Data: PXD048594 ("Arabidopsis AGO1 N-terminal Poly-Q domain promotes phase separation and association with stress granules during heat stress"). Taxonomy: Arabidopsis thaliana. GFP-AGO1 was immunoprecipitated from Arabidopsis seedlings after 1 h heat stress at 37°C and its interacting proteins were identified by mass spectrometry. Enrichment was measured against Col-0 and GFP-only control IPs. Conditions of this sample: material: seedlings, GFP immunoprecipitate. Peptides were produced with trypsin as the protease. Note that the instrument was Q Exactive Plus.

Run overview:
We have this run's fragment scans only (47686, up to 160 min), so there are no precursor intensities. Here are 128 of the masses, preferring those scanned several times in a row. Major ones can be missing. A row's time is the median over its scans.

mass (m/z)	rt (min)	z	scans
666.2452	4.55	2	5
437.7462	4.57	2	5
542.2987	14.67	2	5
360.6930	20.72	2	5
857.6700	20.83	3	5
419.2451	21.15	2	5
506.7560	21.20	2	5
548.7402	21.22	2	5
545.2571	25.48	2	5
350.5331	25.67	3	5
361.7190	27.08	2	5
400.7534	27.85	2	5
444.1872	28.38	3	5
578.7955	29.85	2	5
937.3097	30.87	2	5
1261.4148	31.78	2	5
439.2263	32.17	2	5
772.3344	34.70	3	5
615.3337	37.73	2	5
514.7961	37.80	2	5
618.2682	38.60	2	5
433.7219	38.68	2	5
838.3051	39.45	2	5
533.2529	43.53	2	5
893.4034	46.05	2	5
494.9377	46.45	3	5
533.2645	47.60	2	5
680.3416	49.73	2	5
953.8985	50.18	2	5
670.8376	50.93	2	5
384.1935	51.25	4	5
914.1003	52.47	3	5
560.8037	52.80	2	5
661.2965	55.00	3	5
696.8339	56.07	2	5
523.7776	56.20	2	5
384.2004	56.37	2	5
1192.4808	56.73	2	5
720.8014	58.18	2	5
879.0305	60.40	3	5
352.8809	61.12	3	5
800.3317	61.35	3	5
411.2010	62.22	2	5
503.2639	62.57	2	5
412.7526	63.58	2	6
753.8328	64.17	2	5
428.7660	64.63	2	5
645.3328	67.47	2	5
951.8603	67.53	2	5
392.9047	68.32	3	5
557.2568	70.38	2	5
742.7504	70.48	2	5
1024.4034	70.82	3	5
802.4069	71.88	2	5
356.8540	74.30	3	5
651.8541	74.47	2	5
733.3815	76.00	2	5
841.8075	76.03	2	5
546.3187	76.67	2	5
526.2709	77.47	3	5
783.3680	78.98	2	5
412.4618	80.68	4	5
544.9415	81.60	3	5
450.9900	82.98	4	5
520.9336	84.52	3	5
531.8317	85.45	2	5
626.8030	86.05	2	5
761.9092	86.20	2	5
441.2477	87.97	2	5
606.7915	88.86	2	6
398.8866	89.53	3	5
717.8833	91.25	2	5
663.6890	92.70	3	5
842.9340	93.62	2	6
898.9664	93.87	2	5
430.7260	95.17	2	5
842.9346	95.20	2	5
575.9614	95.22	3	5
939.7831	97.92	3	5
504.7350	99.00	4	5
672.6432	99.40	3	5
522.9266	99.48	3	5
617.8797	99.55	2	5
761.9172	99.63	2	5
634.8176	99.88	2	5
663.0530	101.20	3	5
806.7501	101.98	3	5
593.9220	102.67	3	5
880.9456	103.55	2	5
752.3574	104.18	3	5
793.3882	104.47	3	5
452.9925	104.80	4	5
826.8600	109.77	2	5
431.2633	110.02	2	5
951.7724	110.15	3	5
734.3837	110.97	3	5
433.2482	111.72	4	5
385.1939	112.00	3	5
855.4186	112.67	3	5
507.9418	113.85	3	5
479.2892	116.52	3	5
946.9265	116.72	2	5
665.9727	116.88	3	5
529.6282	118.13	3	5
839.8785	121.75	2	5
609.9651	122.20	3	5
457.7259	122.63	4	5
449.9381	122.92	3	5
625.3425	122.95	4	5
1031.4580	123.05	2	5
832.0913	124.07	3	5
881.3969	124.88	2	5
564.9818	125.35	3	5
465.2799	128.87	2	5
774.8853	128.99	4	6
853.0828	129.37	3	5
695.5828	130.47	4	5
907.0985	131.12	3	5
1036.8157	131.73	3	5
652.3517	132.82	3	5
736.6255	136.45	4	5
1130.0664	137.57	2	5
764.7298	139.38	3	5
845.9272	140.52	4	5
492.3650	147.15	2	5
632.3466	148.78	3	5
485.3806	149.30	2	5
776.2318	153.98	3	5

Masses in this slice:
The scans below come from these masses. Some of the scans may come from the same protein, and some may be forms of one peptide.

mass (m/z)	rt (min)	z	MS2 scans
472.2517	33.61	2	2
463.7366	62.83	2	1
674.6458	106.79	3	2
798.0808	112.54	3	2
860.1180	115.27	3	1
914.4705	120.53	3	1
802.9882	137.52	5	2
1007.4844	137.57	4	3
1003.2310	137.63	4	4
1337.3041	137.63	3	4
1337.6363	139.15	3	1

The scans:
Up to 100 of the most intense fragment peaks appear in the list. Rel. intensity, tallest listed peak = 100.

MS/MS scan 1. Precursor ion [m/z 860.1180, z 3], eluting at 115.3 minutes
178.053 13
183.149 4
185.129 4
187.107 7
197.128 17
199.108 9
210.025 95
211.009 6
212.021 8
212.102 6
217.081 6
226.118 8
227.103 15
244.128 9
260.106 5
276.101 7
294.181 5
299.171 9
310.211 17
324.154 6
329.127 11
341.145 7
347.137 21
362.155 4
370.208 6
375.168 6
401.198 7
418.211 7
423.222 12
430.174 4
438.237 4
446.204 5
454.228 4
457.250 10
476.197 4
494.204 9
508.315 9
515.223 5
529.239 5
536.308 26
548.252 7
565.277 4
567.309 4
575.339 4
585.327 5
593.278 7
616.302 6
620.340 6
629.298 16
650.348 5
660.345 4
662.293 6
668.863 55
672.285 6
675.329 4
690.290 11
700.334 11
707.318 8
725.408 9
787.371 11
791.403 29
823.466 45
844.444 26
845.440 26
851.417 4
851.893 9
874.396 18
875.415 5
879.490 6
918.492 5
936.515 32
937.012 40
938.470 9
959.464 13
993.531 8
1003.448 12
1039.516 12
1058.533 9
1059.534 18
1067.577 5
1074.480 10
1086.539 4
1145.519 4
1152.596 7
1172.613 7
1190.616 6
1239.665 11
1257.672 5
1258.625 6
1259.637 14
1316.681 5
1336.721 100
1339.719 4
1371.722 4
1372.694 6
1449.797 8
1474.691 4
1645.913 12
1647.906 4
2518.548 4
Peptide call: VSGMAFNPEPVLPPVSARPEQVEK, 90%
Peak labels: 1336.721 (y12) | 668.863 (y12^2) | 823.466 (y15^2) | 937.012 (y17^2 13C) | 936.515 (y17^2) | 536.308 (int(PEPVL)) | 347.137 (int(SGMA)) | 310.211 (int(PVL)) | 1645.913 (y15) | 423.222 (int(PEPV)) | 690.290 (b7-17) | 1239.665 (y11) | 244.128 (b3) | 725.408 (y13^2) | 707.318 (b7) | 1449.797 (y13) | 993.531 (y18^2) | 226.118 (b3-18) | 187.107 (b2) | 418.211 (a5) | 593.278 (b6) | 341.145 (int(NPE)) | 276.101 (int(SGM)) | 375.168 (b4) | 620.340 (y11^2) | 324.154 (int(PEP)) | 446.204 (b5) | 294.181 (int(PPV)) | 260.106 (int(GMA)) | 454.228 (int(PEQV)) | 660.345 (y12-17^2) | 565.277 (a6)

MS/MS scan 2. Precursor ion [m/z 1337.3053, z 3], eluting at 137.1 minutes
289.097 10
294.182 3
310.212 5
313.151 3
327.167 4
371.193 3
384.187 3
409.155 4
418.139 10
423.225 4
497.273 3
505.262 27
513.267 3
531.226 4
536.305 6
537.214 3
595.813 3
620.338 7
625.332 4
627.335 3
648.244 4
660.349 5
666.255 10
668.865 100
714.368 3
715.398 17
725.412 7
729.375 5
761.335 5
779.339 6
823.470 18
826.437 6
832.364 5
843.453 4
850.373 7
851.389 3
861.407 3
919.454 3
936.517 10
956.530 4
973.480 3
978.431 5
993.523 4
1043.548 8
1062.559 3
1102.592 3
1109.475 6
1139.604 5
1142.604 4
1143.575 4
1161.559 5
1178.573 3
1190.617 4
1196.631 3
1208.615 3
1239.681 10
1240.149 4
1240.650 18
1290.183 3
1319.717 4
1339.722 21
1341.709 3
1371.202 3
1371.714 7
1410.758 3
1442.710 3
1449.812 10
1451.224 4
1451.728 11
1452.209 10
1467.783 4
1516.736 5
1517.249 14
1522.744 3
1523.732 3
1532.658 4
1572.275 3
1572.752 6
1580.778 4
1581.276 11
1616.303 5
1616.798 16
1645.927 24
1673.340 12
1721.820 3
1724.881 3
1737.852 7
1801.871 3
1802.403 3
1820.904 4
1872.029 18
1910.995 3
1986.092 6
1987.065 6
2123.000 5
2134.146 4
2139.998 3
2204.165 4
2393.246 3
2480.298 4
Compared with scan 1, this peptide measures about 1431.56 Da heavier. Recurring here: scan 1's y11^2, y12^2, y13, y13^2, y15, y15^2, y17^2 and y18^2.
Peptide call: TFC[Carbamidomethyl]QELAQMC[Carbamidomethyl]YVSGMAFNPEPVLPPVSARPEQVEK, 99%
Peak labels: 668.865 (y12^2) | 1645.927 (y15) | 1872.029 (y17) | 823.470 (y15^2) | 1616.798 (y29^2 13C) | 1517.249 (y27^2 13C) | 1581.276 (y28^2 13C) | 1451.728 (y26^2 13C) | 289.097 (int(C[Carbamidomethyl]Q)) | 418.139 (int(C[Carbamidomethyl]QE)) | 1239.681 (y11) | 666.255 (b5) | 936.517 (y17^2) | 1449.812 (y13) | 1043.548 (y9) | 725.412 (y13^2) | 620.338 (y11^2) | 850.373 (b7) | 1371.714 (y25^2 13C) | 1109.475 (b9) | 779.339 (b6) | 1986.092 (y18) | 978.431 (b8) | 729.375 (y6) | 832.364 (b7-18) | 310.212 (int(PVL)) | 761.335 (b6-18) | 660.349 (y12-17^2) | 1616.303 (y29^2) | 1516.736 (y27^2) | 648.244 (b5-18) | 423.225 (int(PEPV)) | 2204.165 (y20) | 956.530 (y8) | 993.523 (y18^2) | 1451.224 (y26^2) | 1319.717 (y12-17) | 1240.149 (y23^2) | 1142.604 (y10) | 409.155 (b3) | 531.226 (int(C[Carbamidomethyl]QEL)) | 1580.778 (y28^2) | 513.267 (y9-18^2) | 294.182 (int(PPV)) | 537.214 (b4) | 371.193 (int(QEL)) | 1102.592 (y20^2) | 1371.202 (y25^2) | 1196.631 (y22^2) | 1572.275 (y28-17^2) | 1442.710 (y26-17^2)

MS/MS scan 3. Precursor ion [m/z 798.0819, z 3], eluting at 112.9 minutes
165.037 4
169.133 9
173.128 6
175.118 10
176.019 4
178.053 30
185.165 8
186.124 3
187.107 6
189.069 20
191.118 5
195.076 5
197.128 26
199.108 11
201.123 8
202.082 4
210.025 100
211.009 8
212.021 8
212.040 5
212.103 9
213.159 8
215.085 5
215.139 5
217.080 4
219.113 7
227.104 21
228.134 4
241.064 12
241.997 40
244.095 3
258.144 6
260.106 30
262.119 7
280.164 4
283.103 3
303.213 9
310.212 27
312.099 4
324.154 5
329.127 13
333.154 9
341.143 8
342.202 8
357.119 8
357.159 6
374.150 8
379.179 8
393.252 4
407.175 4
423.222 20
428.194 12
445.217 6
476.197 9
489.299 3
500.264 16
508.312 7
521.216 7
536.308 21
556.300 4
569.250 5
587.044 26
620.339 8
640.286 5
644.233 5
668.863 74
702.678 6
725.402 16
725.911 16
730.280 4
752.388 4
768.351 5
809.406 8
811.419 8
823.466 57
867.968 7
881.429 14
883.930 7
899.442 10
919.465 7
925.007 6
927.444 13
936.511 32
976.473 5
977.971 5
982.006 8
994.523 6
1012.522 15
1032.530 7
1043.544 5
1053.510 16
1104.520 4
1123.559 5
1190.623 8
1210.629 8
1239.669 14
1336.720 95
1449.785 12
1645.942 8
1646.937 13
Against scan 1, the neutral mass is about 186.11 Da lighter. Recurring here: that scan's y11, y11^2, y12, y12^2, y13^2, y15, y15^2 and y17^2. Shifted by that mass: that scan's b6 to 407.175 (b4 here), b7 to 521.216 (b5 here).
Peptide call: GMAFNPEPVLPPVSARPEQVEK, 90%
Peak labels: 1336.720 (y12) | 668.863 (y12^2) | 823.466 (y15^2) | 936.511 (y17^2) | 260.106 (b3) | 310.212 (int(PVL)) | 536.308 (int(PEPVL)) | 423.222 (int(PEPV)) | 189.069 (b2) | 725.911 (y13^2 13C) | 725.402 (y13^2) | 1239.669 (y11) | 1646.937 (y15 13C) | 333.154 (int(AFN)) | 379.179 (a4) | 620.339 (y11^2) | 341.143 (int(NPE)) | 1645.942 (y15) | 521.216 (b5) | 258.144 (y2-18) | 1043.544 (y9) | 1123.559 (b21^2) | 324.154 (int(PEP)) | 407.175 (b4) | 730.280 (b7-17)

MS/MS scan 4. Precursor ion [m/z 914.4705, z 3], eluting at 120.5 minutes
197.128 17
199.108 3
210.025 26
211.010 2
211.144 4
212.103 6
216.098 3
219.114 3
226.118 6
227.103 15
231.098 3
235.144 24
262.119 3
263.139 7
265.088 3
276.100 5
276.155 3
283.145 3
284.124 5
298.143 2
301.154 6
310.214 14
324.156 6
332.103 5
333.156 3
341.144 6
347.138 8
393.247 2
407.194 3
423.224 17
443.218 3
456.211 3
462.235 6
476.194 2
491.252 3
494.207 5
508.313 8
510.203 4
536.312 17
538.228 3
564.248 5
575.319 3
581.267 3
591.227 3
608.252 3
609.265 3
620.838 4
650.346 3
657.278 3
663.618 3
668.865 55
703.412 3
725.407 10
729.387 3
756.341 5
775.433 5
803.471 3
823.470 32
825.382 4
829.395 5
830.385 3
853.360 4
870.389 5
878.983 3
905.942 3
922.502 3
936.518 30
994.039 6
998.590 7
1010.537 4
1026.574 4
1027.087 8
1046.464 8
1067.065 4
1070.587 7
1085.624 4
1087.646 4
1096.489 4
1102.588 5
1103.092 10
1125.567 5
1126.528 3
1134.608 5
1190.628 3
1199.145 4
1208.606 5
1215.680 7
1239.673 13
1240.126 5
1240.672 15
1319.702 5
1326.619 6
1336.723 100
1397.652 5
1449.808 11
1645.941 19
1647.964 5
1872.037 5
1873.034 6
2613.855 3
Compared with scan 1, this peptide measures about 163.06 Da heavier. Shared peaks include that scan's y11, y12, y12^2, y13, y13^2, y15, y15^2 and y17^2. Moved by the same mass: scan 1's b3 to 407.194 (b4 here), b4 to 538.228 (b5 here), b5 to 609.265 (b6 here), b6 to 756.341 (b7 here), b7 to 870.389 (b8 here).
Peptide call: YVSGMAFNPEPVLPPVSARPEQVEK, 99%
Peak labels: 1336.723 (y12) | 668.865 (y12^2) | 823.470 (y15^2) | 936.518 (y17^2) | 235.144 (a2) | 1645.941 (y15) | 423.224 (int(PEPV)) | 197.128 (int(PV)) | 536.312 (int(PEPVL)) | 1240.672 (y11 13C) | 227.103 (int(PE)) | 310.214 (int(PVL)) | 1239.673 (y11) | 1449.808 (y13) | 725.407 (y13^2) | 1103.092 (y20^2 13C) | 347.138 (int(SGMA)) | 263.139 (b2) | 1873.034 (y17 13C) | 212.103 (int(NP)) | 324.156 (int(PEP)) | 341.144 (int(NPE)) | 1319.702 (y12-17) | 870.389 (b8) | 1240.126 (y23^2) | 276.100 (int(SGM)) | 1872.037 (y17) | 756.341 (b7) | 1102.588 (y20^2) | 1096.489 (b10) | 1067.065 (y19^2) | 853.360 (b8-17) | 211.144 (int(LP)) | 333.156 (int(AFN)) | 878.983 (y16-18^2) | 609.265 (b6) | 262.119 (int(FN)) | 407.194 (b4) | 199.108 (int(PE-28)) | 538.228 (b5) | 276.155 (y2) | 729.387 (y6) | 219.114 (int(AF))

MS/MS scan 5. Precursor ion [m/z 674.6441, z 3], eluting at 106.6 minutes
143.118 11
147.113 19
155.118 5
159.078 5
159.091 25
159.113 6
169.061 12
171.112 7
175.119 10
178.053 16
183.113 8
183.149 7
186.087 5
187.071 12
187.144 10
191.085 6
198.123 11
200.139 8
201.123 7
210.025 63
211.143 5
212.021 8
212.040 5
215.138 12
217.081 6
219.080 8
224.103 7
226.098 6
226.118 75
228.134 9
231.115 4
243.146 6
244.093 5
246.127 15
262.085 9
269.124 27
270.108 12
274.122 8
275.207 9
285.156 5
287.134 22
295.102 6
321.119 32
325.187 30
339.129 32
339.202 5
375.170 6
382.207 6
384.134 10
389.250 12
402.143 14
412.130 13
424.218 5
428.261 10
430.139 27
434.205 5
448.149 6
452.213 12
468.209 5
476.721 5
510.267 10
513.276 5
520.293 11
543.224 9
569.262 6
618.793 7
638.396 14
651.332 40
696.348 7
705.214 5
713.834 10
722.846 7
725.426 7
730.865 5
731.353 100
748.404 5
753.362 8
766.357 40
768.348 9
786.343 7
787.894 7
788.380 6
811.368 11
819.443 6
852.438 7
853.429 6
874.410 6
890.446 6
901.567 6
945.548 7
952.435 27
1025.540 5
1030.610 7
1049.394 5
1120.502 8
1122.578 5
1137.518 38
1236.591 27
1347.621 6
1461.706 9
Peptide call: EGTC[Carbamidomethyl]LPQVGQWN[Deamidated]MMNKK, 99%
Peak labels: 731.353 (y12^2) | 226.118 (int(PQ)) | 766.357 (y6) | 651.332 (y5) | 1137.518 (y9) | 325.187 (int(PQV)) | 952.435 (y7) | 1236.591 (y10) | 430.139 (b4-18) | 159.091 (imm. W) | 147.113 (y1) | 246.127 (int(C[Carbamidomethyl]L-28)) | 389.250 (y3) | 270.108 (b3-18) | 169.061 (b2-18) | 187.071 (b2) | 520.293 (y4) | 198.123 (int(PQ-28)) | 510.267 (int(PQVGQ)) | 262.085 (int(TC[Carbamidomethyl])) | 228.134 (int(QV)) | 543.224 (b5-18) | 1461.706 (y12) | 275.207 (y2) | 274.122 (int(C[Carbamidomethyl]L)) | 200.139 (int(QV-28)) | 618.793 (y10^2) | 183.149 (int(LP-28)) | 696.348 (int(PQVGQW)) | 786.343 (b7) | 722.846 (y12-17^2) | 787.894 (y13^2) | 569.262 (y9^2) | 243.146 (int(NK)) | 375.170 (y6-17^2) | 382.207 (int(PQVG)) | 1347.621 (y11-17) | 448.149 (b4) | 186.087 (int(GQ)) | 476.721 (y7^2) | 339.202 (int(LPQ)) | 159.078 (a2) | 211.143 (int(LP)) | 468.209 (y7-17^2) | 285.156 (int(QVG))

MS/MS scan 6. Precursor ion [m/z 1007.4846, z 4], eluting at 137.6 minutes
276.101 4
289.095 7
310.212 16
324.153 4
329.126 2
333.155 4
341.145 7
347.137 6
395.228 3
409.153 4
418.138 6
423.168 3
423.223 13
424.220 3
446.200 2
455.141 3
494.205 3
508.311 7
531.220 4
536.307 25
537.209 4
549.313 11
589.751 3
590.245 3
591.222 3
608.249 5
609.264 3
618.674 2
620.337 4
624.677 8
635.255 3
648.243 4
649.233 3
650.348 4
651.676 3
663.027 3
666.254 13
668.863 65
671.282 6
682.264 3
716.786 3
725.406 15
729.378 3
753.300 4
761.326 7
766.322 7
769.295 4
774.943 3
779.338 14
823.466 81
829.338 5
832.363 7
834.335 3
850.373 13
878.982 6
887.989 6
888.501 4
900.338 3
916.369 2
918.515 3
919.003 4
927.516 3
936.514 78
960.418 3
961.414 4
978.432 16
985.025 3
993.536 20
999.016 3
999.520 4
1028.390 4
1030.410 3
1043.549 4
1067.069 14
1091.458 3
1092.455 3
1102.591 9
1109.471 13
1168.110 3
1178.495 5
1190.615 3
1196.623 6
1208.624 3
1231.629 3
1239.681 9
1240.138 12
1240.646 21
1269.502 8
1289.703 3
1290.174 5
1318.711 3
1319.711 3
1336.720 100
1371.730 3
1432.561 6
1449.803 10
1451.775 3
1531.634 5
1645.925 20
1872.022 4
Peptide call: TFC[Carbamidomethyl]QELAQMC[Carbamidomethyl]YVSGM[Oxidation]AFNPEPVLPPVSARPEQVEK at M+1, 99%
Peak labels: 1336.720 (y12) | 823.466 (y15^2) | 936.514 (y17^2) | 668.863 (y12^2) | 536.307 (int(PEPVL)) | 1645.925 (y15) | 993.536 (y18^2) | 310.212 (int(PVL)) | 978.432 (b8) | 725.406 (y13^2) | 1067.069 (y19^2) | 779.338 (b6) | 850.373 (b7) | 423.223 (int(PEPV)) | 666.254 (b5) | 1109.471 (b9) | 549.313 (y15^3) | 1449.803 (y13) | 1102.591 (y20^2) | 1269.502 (b10) | 624.677 (y17^3) | 832.363 (b7-18) | 289.095 (int(C[Carbamidomethyl]Q)) | 761.326 (b6-18) | 341.145 (int(NPE)) | 1432.561 (b11) | 887.989 (y16^2) | 418.138 (int(C[Carbamidomethyl]QE)) | 878.982 (y16-18^2) | 1531.634 (b12) | 1872.022 (y17) | 333.155 (int(AFN)) | 1043.549 (y9) | 324.153 (int(PEP)) | 276.101 (int(GM[Oxidation]A)) | 648.243 (b5-18) | 961.414 (b8-17) | 537.209 (b4) | 531.220 (int(C[Carbamidomethyl]QEL)) | 620.337 (y11^2) | 409.153 (b3) | 960.418 (b8-18) | 985.025 (y18-17^2) | 1092.455 (b9-17) | 455.141 (int(MC[Carbamidomethyl]Y)) | 1319.711 (y12-18 13C) | 423.168 (int(C[Carbamidomethyl]YV)) | 1318.711 (y12-18) | 1091.458 (b9-18) | 927.516 (y17-18^2) | 649.233 (b5-17) | 774.943 (y14^2) | 729.378 (y6)

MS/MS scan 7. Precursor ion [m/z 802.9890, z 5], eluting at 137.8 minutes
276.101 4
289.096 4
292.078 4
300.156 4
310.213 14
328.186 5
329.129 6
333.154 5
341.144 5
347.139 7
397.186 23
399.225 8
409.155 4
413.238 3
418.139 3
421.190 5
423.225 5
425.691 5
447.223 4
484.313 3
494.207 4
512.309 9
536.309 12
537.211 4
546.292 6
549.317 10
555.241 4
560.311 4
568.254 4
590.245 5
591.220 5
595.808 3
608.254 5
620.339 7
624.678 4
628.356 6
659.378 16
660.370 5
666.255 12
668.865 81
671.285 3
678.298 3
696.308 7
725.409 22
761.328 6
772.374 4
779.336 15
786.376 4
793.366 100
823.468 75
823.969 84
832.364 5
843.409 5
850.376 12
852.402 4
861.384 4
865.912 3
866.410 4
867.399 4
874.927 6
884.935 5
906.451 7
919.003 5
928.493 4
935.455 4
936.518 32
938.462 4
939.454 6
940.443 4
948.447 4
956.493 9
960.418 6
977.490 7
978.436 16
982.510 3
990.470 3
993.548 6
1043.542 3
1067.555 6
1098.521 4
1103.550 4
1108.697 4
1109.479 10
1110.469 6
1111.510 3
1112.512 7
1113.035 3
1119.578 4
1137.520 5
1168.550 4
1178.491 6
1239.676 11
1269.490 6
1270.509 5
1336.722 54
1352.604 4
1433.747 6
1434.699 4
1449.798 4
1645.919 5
Peptide call: TFC[Carbamidomethyl]QELAQMC[Carbamidomethyl]YVSGMAFNPEPVLPPVSARPEQVEK at M+1, 85%
Peak labels: 823.969 (y15^2 13C) | 668.865 (y12^2) | 823.468 (y15^2) | 1336.722 (y12) | 936.518 (y17^2) | 725.409 (y13^2) | 978.436 (b8) | 779.336 (b6) | 310.213 (int(PVL)) | 666.255 (b5) | 536.309 (int(PEPVL)) | 850.376 (b7) | 1239.676 (y11) | 549.317 (y15^3) | 1109.479 (b9) | 347.139 (int(SGMA)) | 620.339 (y11^2) | 993.548 (y18^2) | 960.418 (b8-18) | 761.328 (b6-18) | 1269.490 (b10) | 832.364 (b7-18) | 423.225 (int(PEPV)) | 341.144 (int(NPE)) | 333.154 (int(AFN)) | 1645.919 (y15) | 289.096 (int(C[Carbamidomethyl]Q)) | 1449.798 (y13) | 624.678 (y17^3) | 537.211 (b4) | 292.078 (int(MC[Carbamidomethyl])) | 276.101 (int(SGM)) | 409.155 (b3) | 418.139 (int(C[Carbamidomethyl]QE)) | 1043.542 (y9)

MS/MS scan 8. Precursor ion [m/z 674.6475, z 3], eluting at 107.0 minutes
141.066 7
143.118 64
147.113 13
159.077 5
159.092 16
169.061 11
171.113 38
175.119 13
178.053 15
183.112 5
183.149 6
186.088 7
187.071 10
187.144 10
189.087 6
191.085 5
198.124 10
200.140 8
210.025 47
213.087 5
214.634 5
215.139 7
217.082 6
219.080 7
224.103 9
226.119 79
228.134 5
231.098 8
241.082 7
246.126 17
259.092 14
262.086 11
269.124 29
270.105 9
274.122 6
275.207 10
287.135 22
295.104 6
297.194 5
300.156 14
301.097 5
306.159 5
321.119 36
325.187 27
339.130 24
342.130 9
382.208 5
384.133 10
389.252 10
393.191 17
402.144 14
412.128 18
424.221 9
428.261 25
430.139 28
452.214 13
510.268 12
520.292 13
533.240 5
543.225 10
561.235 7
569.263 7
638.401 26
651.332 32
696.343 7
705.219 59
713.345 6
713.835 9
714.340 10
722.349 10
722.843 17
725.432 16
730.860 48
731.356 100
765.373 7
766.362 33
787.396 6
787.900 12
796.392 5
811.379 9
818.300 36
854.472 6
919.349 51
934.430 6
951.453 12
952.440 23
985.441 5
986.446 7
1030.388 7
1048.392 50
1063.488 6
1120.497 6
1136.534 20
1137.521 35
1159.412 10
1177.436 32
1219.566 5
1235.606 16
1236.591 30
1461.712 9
Same precursor as scan 5 and at about the same time. The peaks in common include that scan's y6, y7, y9, y9^2, y10, y12, y12^2 and y13^2.
Peptide call: EGTC[Carbamidomethyl]LPQVGQWN[Deamidated]MMNKK, 95%
Peak labels: 731.356 (y12^2) | 1137.521 (y9) | 766.362 (y6) | 651.332 (y5) | 1236.591 (y10) | 430.139 (b4-18) | 325.187 (int(PQV)) | 952.440 (y7) | 722.843 (y12-17^2) | 159.092 (imm. W) | 520.292 (y4) | 147.113 (y1) | 510.268 (int(PQVGQ)) | 787.900 (y13^2) | 169.061 (b2-18) | 187.071 (b2) | 389.252 (y3) | 543.225 (b5-18) | 275.207 (y2) | 270.105 (b3-18) | 1461.712 (y12) | 696.343 (int(PQVGQW)) | 569.263 (y9^2) | 561.235 (b5) | 1120.497 (y9-17) | 159.077 (a2) | 382.208 (int(PQVG)) | 1219.566 (y10-17) | 533.240 (a5)

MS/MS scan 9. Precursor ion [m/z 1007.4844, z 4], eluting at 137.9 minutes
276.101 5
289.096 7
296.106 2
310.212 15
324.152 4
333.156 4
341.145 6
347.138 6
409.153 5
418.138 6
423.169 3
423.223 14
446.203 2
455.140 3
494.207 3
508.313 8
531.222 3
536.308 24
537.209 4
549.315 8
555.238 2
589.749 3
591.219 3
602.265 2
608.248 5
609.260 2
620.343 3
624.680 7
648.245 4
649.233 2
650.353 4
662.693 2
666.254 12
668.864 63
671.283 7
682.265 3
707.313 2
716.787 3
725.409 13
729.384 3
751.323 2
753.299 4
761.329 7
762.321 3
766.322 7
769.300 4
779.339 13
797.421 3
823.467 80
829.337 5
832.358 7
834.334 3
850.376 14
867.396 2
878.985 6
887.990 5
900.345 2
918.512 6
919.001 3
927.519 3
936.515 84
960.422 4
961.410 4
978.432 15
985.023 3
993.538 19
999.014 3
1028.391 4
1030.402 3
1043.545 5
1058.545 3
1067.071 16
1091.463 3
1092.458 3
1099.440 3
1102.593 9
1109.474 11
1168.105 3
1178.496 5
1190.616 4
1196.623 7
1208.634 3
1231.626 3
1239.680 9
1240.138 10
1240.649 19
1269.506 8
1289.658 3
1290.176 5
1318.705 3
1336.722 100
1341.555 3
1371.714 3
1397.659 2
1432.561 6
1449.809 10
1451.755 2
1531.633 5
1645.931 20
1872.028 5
Peptide call: TFC[Carbamidomethyl]QELAQMC[Carbamidomethyl]YVSGM[Oxidation]AFNPEPVLPPVSARPEQVEK at M+1, 99%
Peak labels: 1336.722 (y12) | 936.515 (y17^2) | 823.467 (y15^2) | 668.864 (y12^2) | 536.308 (int(PEPVL)) | 1645.931 (y15) | 993.538 (y18^2) | 1067.071 (y19^2) | 978.432 (b8) | 310.212 (int(PVL)) | 850.376 (b7) | 423.223 (int(PEPV)) | 779.339 (b6) | 725.409 (y13^2) | 666.254 (b5) | 1109.474 (b9) | 1449.809 (y13) | 1239.680 (y11) | 1102.593 (y20^2) | 1269.506 (b10) | 549.315 (y15^3) | 624.680 (y17^3) | 289.096 (int(C[Carbamidomethyl]Q)) | 832.358 (b7-18) | 761.329 (b6-18) | 1432.561 (b11) | 341.145 (int(NPE)) | 878.985 (y16-18^2) | 418.138 (int(C[Carbamidomethyl]QE)) | 1531.633 (b12) | 887.990 (y16^2) | 1872.028 (y17) | 276.101 (int(GM[Oxidation]A)) | 1043.545 (y9) | 409.153 (b3) | 333.156 (int(AFN)) | 960.422 (b8-18) | 648.245 (b5-18) | 961.410 (b8-17) | 537.209 (b4) | 927.519 (y17-18^2) | 1092.458 (b9-17) | 985.023 (y18-17^2) | 455.140 (int(MC[Carbamidomethyl]Y)) | 1318.705 (y12-18) | 762.321 (b6-17) | 1091.463 (b9-18) | 531.222 (int(C[Carbamidomethyl]QEL)) | 620.343 (y11^2) | 729.384 (y6) | 423.169 (int(C[Carbamidomethyl]YV)) | 1058.545 (y19-17^2) | 662.693 (y18^3) | 649.233 (b5-17)

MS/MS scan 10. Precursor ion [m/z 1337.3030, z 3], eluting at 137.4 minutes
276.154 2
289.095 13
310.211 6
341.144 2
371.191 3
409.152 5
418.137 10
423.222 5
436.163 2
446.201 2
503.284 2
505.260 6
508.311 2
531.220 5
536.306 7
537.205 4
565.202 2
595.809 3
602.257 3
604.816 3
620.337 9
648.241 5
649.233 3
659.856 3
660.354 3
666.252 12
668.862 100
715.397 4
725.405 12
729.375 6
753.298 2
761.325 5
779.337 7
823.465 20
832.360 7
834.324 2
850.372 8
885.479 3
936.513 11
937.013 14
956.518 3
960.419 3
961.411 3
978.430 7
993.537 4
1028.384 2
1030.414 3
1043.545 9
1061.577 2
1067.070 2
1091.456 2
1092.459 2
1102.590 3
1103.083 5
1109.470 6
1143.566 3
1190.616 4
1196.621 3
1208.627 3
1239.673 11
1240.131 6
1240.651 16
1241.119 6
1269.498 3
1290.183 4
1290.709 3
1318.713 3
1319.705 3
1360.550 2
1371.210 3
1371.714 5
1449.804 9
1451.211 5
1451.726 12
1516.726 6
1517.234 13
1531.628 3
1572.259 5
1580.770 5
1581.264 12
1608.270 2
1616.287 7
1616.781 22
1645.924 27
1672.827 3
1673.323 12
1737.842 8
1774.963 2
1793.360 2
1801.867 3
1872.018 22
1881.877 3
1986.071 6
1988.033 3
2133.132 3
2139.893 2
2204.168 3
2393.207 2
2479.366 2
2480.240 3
The same precursor as scan 2 and at about the same time. Recurring here: that scan's y20^2, y22^2, y23^2, y25^2, y26^2, y27^2, y28^2 and y29^2.
Peptide call: TFC[Carbamidomethyl]QELAQMC[Carbamidomethyl]YVSGMAFNPEPVLPPVSARPEQVEK, 99%
Peak labels: 668.862 (y12^2) | 1645.924 (y15) | 1616.781 (y29^2 13C) | 1872.018 (y17) | 823.465 (y15^2) | 937.013 (y17^2 13C) | 1517.234 (y27^2 13C) | 289.095 (int(C[Carbamidomethyl]Q)) | 1581.264 (y28^2 13C) | 1673.323 (y30^2 13C) | 666.252 (b5) | 725.405 (y13^2) | 936.513 (y17^2) | 1239.673 (y11) | 418.137 (int(C[Carbamidomethyl]QE)) | 1449.804 (y13) | 1043.545 (y9) | 620.337 (y11^2) | 850.372 (b7) | 1616.287 (y29^2) | 536.306 (int(PEPVL)) | 978.430 (b8) | 832.360 (b7-18) | 779.337 (b6) | 1986.071 (y18) | 1240.131 (y23^2) | 1109.470 (b9) | 729.375 (y6) | 310.211 (int(PVL)) | 1516.726 (y27^2) | 761.325 (b6-18) | 648.241 (b5-18) | 409.152 (b3) | 1371.714 (y25^2 13C) | 423.222 (int(PEPV)) | 1580.770 (y28^2) | 1572.259 (y28-17^2) | 1451.211 (y26^2) | 1103.083 (y20^2 13C) | 531.220 (int(C[Carbamidomethyl]QEL)) | 993.537 (y18^2) | 537.205 (b4) | 1672.827 (y30^2) | 1196.621 (y22^2) | 1319.705 (y12-17) | 956.518 (y8) | 2133.132 (y19) | 2204.168 (y20) | 649.233 (b5-17) | 1531.628 (b12) | 660.354 (y12-17^2) | 659.856 (y12-18^2) | 1102.590 (y20^2) | 961.411 (b8-17) | 1269.498 (b10) | 1318.713 (y12-18) | 885.479 (y7) | 1371.210 (y25^2) | 960.419 (b8-18) | 371.191 (int(QEL)) | 341.144 (int(NPE)) | 1092.459 (b9-17) | 565.202 (int(FC[Carbamidomethyl]QE)) | 503.284 (y4) | 276.154 (y2) | 1091.456 (b9-18) | 436.163 (int(FC[Carbamidomethyl]Q)) | 1067.070 (y19^2) | 1774.963 (y16)

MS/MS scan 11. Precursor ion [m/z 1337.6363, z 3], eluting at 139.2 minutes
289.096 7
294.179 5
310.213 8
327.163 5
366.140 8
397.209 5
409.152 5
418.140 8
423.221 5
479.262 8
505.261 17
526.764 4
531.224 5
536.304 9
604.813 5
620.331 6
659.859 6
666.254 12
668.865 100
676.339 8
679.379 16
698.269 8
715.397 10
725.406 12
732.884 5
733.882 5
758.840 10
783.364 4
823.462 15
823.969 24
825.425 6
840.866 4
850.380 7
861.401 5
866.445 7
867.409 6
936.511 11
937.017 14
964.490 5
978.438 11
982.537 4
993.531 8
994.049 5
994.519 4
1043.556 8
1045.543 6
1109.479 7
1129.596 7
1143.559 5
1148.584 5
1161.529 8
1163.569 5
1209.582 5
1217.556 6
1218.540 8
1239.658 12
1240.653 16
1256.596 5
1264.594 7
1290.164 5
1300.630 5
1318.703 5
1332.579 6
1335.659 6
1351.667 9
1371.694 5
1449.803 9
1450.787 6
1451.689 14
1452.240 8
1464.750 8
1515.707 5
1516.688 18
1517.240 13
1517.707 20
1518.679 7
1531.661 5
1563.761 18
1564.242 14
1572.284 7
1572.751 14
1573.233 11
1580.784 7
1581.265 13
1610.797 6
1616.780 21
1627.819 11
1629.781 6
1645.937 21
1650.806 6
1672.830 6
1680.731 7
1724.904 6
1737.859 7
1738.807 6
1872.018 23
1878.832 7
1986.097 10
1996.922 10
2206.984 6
Peptide call: TFC[Carbamidomethyl]QELAQMC[Carbamidomethyl]YVSGMAFN[Deamidated]PEPVLPPVSARPEQVEK, 50%
Peak labels: 668.865 (y12^2) | 823.969 (y15^2 13C) | 1872.018 (y17) | 1645.937 (y15) | 1616.780 (y29^2) | 1240.653 (y23^2) | 823.462 (y15^2) | 1451.689 (y26^2) | 1572.751 (y28-17^2) | 937.017 (y17^2 13C) | 1517.240 (y27^2) | 1581.265 (y28^2) | 666.254 (b5) | 1239.658 (y11) | 725.406 (y13^2) | 936.511 (y17^2) | 978.438 (b8) | 536.304 (int(PEPVL)) | 1449.803 (y13) | 1043.556 (y9) | 418.140 (int(C[Carbamidomethyl]QE)) | 310.213 (int(PVL)) | 1109.479 (b9) | 1737.859 (y31^2) | 289.096 (int(C[Carbamidomethyl]Q)) | 1572.284 (y28-18^2) | 850.380 (b7) | 620.331 (y11^2) | 659.859 (y12-18^2) | 409.152 (b3) | 423.221 (int(PEPV)) | 531.224 (int(C[Carbamidomethyl]QEL)) | 1371.694 (y25^2) | 1531.661 (b12) | 1290.164 (y24^2) | 1318.703 (y12-18)

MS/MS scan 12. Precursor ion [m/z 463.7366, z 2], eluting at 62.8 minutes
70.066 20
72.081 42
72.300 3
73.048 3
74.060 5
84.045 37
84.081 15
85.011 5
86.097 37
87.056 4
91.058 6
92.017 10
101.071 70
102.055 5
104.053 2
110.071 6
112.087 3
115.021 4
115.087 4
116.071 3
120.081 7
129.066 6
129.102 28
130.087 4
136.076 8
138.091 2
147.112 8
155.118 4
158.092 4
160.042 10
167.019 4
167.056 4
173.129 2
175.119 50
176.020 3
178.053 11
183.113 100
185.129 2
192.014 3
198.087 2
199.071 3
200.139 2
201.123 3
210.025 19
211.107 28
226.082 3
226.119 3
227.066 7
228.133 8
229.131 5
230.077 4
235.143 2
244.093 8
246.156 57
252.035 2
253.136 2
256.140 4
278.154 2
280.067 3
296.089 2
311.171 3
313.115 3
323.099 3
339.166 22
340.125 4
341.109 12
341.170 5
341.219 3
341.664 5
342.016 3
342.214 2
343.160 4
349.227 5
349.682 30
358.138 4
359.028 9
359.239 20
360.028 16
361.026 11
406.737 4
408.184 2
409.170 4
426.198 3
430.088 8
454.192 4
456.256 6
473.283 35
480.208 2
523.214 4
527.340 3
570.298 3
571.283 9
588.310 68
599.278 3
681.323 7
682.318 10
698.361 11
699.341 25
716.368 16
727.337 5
Peptide call: [Gln->pyro-Glu]-QVQDNLAR, 99%
Peak labels: 183.113 (a2) | 101.071 (imm. Q) | 588.310 (y5) | 246.156 (y2) | 175.119 (y1) | 72.081 (imm. V) | 86.097 (imm. L/I) | 84.045 (a1) | 473.283 (y4) | 349.682 (y6-18^2) | 211.107 (b2) | 699.341 (y6-17) | 339.166 (b3) | 359.239 (y3) | 716.368 (y6) | 698.361 (y6-18) | 571.283 (y5-17) | 228.133 (int(VQ)) | 244.093 (int(QD)) | 681.323 (b6) | 456.256 (y4-17) | 229.131 (y2-17) | 454.192 (b4) | 358.138 (int(QDN)) | 87.056 (imm. N) | 158.092 (y1-17) | 343.160 (int(VQD)) | 230.077 (int(DN)) | 311.171 (a3) | 112.087 (imm. R-17) | 570.298 (y5-18) | 426.198 (a4) | 200.139 (int(VQ-28)) | 185.129 (int(LA)) | 342.214 (y3-17)

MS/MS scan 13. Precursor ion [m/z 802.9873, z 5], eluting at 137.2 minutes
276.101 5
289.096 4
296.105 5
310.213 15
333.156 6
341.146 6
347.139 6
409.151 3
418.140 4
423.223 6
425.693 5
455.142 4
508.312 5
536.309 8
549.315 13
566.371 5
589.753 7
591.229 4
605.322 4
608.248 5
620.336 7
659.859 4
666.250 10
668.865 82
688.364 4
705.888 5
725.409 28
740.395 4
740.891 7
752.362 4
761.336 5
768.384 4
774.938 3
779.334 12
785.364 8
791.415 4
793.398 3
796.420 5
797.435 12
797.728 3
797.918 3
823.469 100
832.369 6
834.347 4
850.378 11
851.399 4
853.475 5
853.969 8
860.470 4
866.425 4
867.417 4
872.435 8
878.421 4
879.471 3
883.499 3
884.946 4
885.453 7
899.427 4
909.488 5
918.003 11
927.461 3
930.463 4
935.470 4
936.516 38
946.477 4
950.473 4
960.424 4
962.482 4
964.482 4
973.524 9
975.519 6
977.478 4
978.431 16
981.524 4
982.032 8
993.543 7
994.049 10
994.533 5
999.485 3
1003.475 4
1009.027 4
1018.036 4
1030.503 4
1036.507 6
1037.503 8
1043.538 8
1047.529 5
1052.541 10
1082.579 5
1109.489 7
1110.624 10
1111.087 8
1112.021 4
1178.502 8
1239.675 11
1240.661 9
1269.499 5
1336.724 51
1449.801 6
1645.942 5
Peptide call: TFC[Carbamidomethyl]QELAQMC[Carbamidomethyl]YVSGMAFNPEPVLPPVSARPEQVEK at M+1, 90%
Peak labels: 823.469 (y15^2) | 668.865 (y12^2) | 1336.724 (y12) | 936.516 (y17^2) | 725.409 (y13^2) | 978.431 (b8) | 310.213 (int(PVL)) | 549.315 (y15^3) | 779.334 (b6) | 1239.675 (y11) | 850.378 (b7) | 666.250 (b5) | 994.049 (y18^2 13C) | 1043.538 (y9) | 536.309 (int(PEPVL)) | 620.336 (y11^2) | 1109.489 (b9) | 993.543 (y18^2) | 1449.801 (y13) | 423.223 (int(PEPV)) | 832.369 (b7-18) | 341.146 (int(NPE)) | 333.156 (int(AFN)) | 347.139 (int(SGMA)) | 761.336 (b6-18) | 276.101 (int(SGM)) | 1269.499 (b10) | 1645.942 (y15) | 960.424 (b8-18) | 289.096 (int(C[Carbamidomethyl]Q)) | 659.859 (y12-18^2) | 418.140 (int(C[Carbamidomethyl]QE)) | 455.142 (int(MC[Carbamidomethyl]Y)) | 774.938 (y14^2) | 409.151 (b3) | 879.471 (y16-17^2)

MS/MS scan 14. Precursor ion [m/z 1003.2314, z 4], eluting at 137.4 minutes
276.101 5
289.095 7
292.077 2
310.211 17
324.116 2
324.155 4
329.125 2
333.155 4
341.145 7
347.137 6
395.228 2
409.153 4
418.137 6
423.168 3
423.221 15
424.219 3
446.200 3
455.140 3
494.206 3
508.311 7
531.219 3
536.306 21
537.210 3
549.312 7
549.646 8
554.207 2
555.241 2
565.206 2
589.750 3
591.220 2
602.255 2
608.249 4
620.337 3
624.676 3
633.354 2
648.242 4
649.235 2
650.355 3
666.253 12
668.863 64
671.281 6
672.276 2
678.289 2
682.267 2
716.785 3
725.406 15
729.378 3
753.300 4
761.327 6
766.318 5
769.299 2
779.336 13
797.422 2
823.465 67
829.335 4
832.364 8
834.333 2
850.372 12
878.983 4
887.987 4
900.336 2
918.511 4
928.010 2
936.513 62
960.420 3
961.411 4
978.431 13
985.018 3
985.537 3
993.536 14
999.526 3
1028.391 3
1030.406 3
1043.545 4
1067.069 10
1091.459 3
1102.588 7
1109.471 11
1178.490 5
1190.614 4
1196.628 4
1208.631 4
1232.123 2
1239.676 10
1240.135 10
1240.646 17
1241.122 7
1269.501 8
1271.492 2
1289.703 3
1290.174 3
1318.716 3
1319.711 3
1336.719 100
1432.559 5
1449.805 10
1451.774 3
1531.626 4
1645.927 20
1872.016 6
The same neutral mass as scan 2, at another charge and at about the same time. The peaks in common include scan 2's y15, y15^2, y17, y17^2, y18^2, y20^2, y22^2 and y23^2.
Peptide call: TFC[Carbamidomethyl]QELAQMC[Carbamidomethyl]YVSGMAFNPEPVLPPVSARPEQVEK, 99%
Peak labels: 1336.719 (y12) | 823.465 (y15^2) | 668.863 (y12^2) | 936.513 (y17^2) | 536.306 (int(PEPVL)) | 1645.927 (y15) | 1240.646 (y23^2 13C) | 310.211 (int(PVL)) | 423.221 (int(PEPV)) | 725.406 (y13^2) | 993.536 (y18^2) | 779.336 (b6) | 978.431 (b8) | 666.253 (b5) | 850.372 (b7) | 1109.471 (b9) | 1067.069 (y19^2) | 1240.135 (y23^2) | 1449.805 (y13) | 1239.676 (y11) | 549.646 (y15^3 13C) | 1269.501 (b10) | 832.364 (b7-18) | 1102.588 (y20^2) | 549.312 (y15^3) | 289.095 (int(C[Carbamidomethyl]Q)) | 341.145 (int(NPE)) | 418.137 (int(C[Carbamidomethyl]QE)) | 761.327 (b6-18) | 347.137 (int(SGMA)) | 1872.016 (y17) | 1432.559 (b11) | 276.101 (int(SGM)) | 1196.628 (y22^2) | 324.155 (int(PEP)) | 887.987 (y16^2) | 878.983 (y16-18^2) | 648.242 (b5-18) | 1043.545 (y9) | 1531.626 (b12) | 409.153 (b3) | 961.411 (b8-17) | 333.155 (int(AFN)) | 1319.711 (y12-18 13C) | 624.676 (y17^3) | 960.420 (b8-18) | 531.219 (int(C[Carbamidomethyl]QEL)) | 1091.459 (b9-18) | 1318.716 (y12-18) | 537.210 (b4) | 620.337 (y11^2) | 455.140 (int(MC[Carbamidomethyl]Y)) | 423.168 (int(C[Carbamidomethyl]YV)) | 985.018 (y18-17^2) | 729.378 (y6) | 292.077 (int(MC[Carbamidomethyl])) | 554.207 (int(MC[Carbamidomethyl]YV)) | 565.206 (int(FC[Carbamidomethyl]QE))

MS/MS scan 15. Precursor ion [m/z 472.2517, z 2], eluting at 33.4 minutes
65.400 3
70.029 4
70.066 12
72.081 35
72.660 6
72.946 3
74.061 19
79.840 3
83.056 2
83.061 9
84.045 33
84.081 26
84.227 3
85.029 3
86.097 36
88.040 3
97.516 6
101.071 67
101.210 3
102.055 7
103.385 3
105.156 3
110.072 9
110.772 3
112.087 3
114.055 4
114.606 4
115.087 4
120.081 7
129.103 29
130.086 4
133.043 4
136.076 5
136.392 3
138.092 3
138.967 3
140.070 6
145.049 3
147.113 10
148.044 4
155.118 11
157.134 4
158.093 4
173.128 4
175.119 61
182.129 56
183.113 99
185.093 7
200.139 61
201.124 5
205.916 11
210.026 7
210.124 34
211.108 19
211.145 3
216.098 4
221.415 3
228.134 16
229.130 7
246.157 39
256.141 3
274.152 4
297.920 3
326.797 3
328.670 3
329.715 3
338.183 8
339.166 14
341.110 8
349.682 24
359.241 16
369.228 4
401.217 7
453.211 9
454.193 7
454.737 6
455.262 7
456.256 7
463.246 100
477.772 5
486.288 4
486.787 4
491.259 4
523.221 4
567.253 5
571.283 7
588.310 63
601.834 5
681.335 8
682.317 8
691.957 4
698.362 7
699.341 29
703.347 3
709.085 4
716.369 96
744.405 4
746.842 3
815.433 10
Relative to scan 12, this peptide measures about 17.03 Da heavier. Shared peaks include that scan's y1, y2, y3, y5 and y6. Shifted by that mass: scan 12's b2 to 228.134.
Peptide call: QVQDNLAR, 99%
Peak labels: 463.246 (p-18^2) | 716.369 (y6) | 101.071 (a1) | 588.310 (y5) | 200.139 (a2) | 175.119 (y1) | 246.157 (y2) | 86.097 (imm. L/I) | 72.081 (imm. V) | 210.124 (b2-18) | 84.045 (imm. Q-17) | 699.341 (y6-17) | 349.682 (y6-18^2) | 211.108 (b2-17) | 359.241 (y3) | 228.134 (b2) | 339.166 (b3-17) | 815.433 (y7) | 453.211 (b4-18) | 338.183 (b3-18) | 229.130 (y2-17) | 456.256 (y4-17) | 454.193 (b4-17) | 698.362 (y6-18) | 571.283 (y5-17) | 567.253 (b5-18) | 158.093 (y1-17) | 112.087 (imm. R-17) | 88.040 (imm. D)

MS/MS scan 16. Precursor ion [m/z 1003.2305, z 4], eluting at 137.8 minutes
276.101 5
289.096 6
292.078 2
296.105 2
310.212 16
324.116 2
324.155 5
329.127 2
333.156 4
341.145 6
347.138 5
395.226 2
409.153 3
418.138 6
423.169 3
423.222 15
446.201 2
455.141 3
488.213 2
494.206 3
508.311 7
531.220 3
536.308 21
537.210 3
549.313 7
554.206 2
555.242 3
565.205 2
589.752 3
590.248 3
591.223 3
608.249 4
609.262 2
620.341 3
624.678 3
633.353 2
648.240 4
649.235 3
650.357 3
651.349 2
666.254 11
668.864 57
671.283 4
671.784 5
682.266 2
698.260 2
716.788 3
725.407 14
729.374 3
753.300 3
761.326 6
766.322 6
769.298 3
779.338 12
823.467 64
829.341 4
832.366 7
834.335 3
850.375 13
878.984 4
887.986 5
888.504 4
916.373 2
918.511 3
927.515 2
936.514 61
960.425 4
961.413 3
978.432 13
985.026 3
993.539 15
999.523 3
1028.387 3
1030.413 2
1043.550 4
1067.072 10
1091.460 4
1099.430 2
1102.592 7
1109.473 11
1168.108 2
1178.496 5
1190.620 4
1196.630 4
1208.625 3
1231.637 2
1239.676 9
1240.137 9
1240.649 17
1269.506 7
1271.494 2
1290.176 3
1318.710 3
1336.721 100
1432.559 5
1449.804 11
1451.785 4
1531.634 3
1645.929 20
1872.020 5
Same neutral mass as scan 2, in a different charge state. Shared peaks include that scan's y13^2, y15, y15^2, y17, y17^2, y18^2, y20^2 and y23^2.
Peptide call: TFC[Carbamidomethyl]QELAQMC[Carbamidomethyl]YVSGMAFNPEPVLPPVSARPEQVEK, 99%
Peak labels: 1336.721 (y12) | 823.467 (y15^2) | 936.514 (y17^2) | 668.864 (y12^2) | 536.308 (int(PEPVL)) | 1645.929 (y15) | 1240.649 (y23^2 13C) | 310.212 (int(PVL)) | 993.539 (y18^2) | 423.222 (int(PEPV)) | 725.407 (y13^2) | 978.432 (b8) | 850.375 (b7) | 779.338 (b6) | 666.254 (b5) | 1449.804 (y13) | 1109.473 (b9) | 1067.072 (y19^2) | 1239.676 (y11) | 1240.137 (y23^2) | 832.366 (b7-18) | 1269.506 (b10) | 549.313 (y15^3) | 1102.592 (y20^2) | 341.145 (int(NPE)) | 418.138 (int(C[Carbamidomethyl]QE)) | 761.326 (b6-18) | 289.096 (int(C[Carbamidomethyl]Q)) | 347.138 (int(SGMA)) | 276.101 (int(SGM)) | 887.986 (y16^2) | 1872.020 (y17) | 1432.559 (b11) | 324.155 (int(PEP)) | 1043.550 (y9) | 333.156 (int(AFN)) | 878.984 (y16-18^2) | 648.240 (b5-18) | 960.425 (b8-18) | 1091.460 (b9-18) | 537.210 (b4) | 624.678 (y17^3) | 531.220 (int(C[Carbamidomethyl]QEL)) | 961.413 (b8-17) | 1531.634 (b12) | 409.153 (b3) | 1318.710 (y12-18) | 620.341 (y11^2) | 423.169 (int(C[Carbamidomethyl]YV)) | 455.141 (int(MC[Carbamidomethyl]Y)) | 729.374 (y6) | 985.026 (y18-17^2) | 554.206 (int(MC[Carbamidomethyl]YV)) | 565.205 (int(FC[Carbamidomethyl]QE)) | 488.213 (int(FNPE)) | 927.515 (y17-18^2) | 292.078 (int(MC[Carbamidomethyl])) | 1168.108 (y21^2)

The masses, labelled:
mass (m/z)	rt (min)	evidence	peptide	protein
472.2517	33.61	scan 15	QVQDNLAR	AGO1
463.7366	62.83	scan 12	[Gln->pyro-Glu]-QVQDNLAR	AGO1
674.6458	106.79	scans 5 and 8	EGTC[Carbamidomethyl]LPQVGQWN[Deamidated]MMNKK	AGO1
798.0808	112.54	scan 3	GMAFNPEPVLPPVSARPEQVEK	AGO1
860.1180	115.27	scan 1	VSGMAFNPEPVLPPVSARPEQVEK	AGO1
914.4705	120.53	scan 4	YVSGMAFNPEPVLPPVSARPEQVEK	AGO1
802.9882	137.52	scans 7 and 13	TFC[Carbamidomethyl]QELAQMC[Carbamidomethyl]YVSGMAFNPEPVLPPVSARPEQVEK at M+1	AGO1
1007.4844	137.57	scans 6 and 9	TFC[Carbamidomethyl]QELAQMC[Carbamidomethyl]YVSGM[Oxidation]AFNPEPVLPPVSARPEQVEK at M+1	AGO1
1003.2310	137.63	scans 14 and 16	TFC[Carbamidomethyl]QELAQMC[Carbamidomethyl]YVSGMAFNPEPVLPPVSARPEQVEK	AGO1
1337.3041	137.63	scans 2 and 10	TFC[Carbamidomethyl]QELAQMC[Carbamidomethyl]YVSGMAFNPEPVLPPVSARPEQVEK	AGO1
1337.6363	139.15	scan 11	TFC[Carbamidomethyl]QELAQMC[Carbamidomethyl]YVSGMAFN[Deamidated]PEPVLPPVSARPEQVEK (only a guess)	AGO1, if the peptide is right

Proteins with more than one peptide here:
- Scans 1, 2, 3, 4, 5, 6, 7, 8, 9, 10, 12, 13, 14, 15 and 16: 6 peptides of Protein argonaute 1 (AGO1, O04379). These scans cover residues 579-595 and 613-655 of its 1048 residues. Scan 11 may belong here too.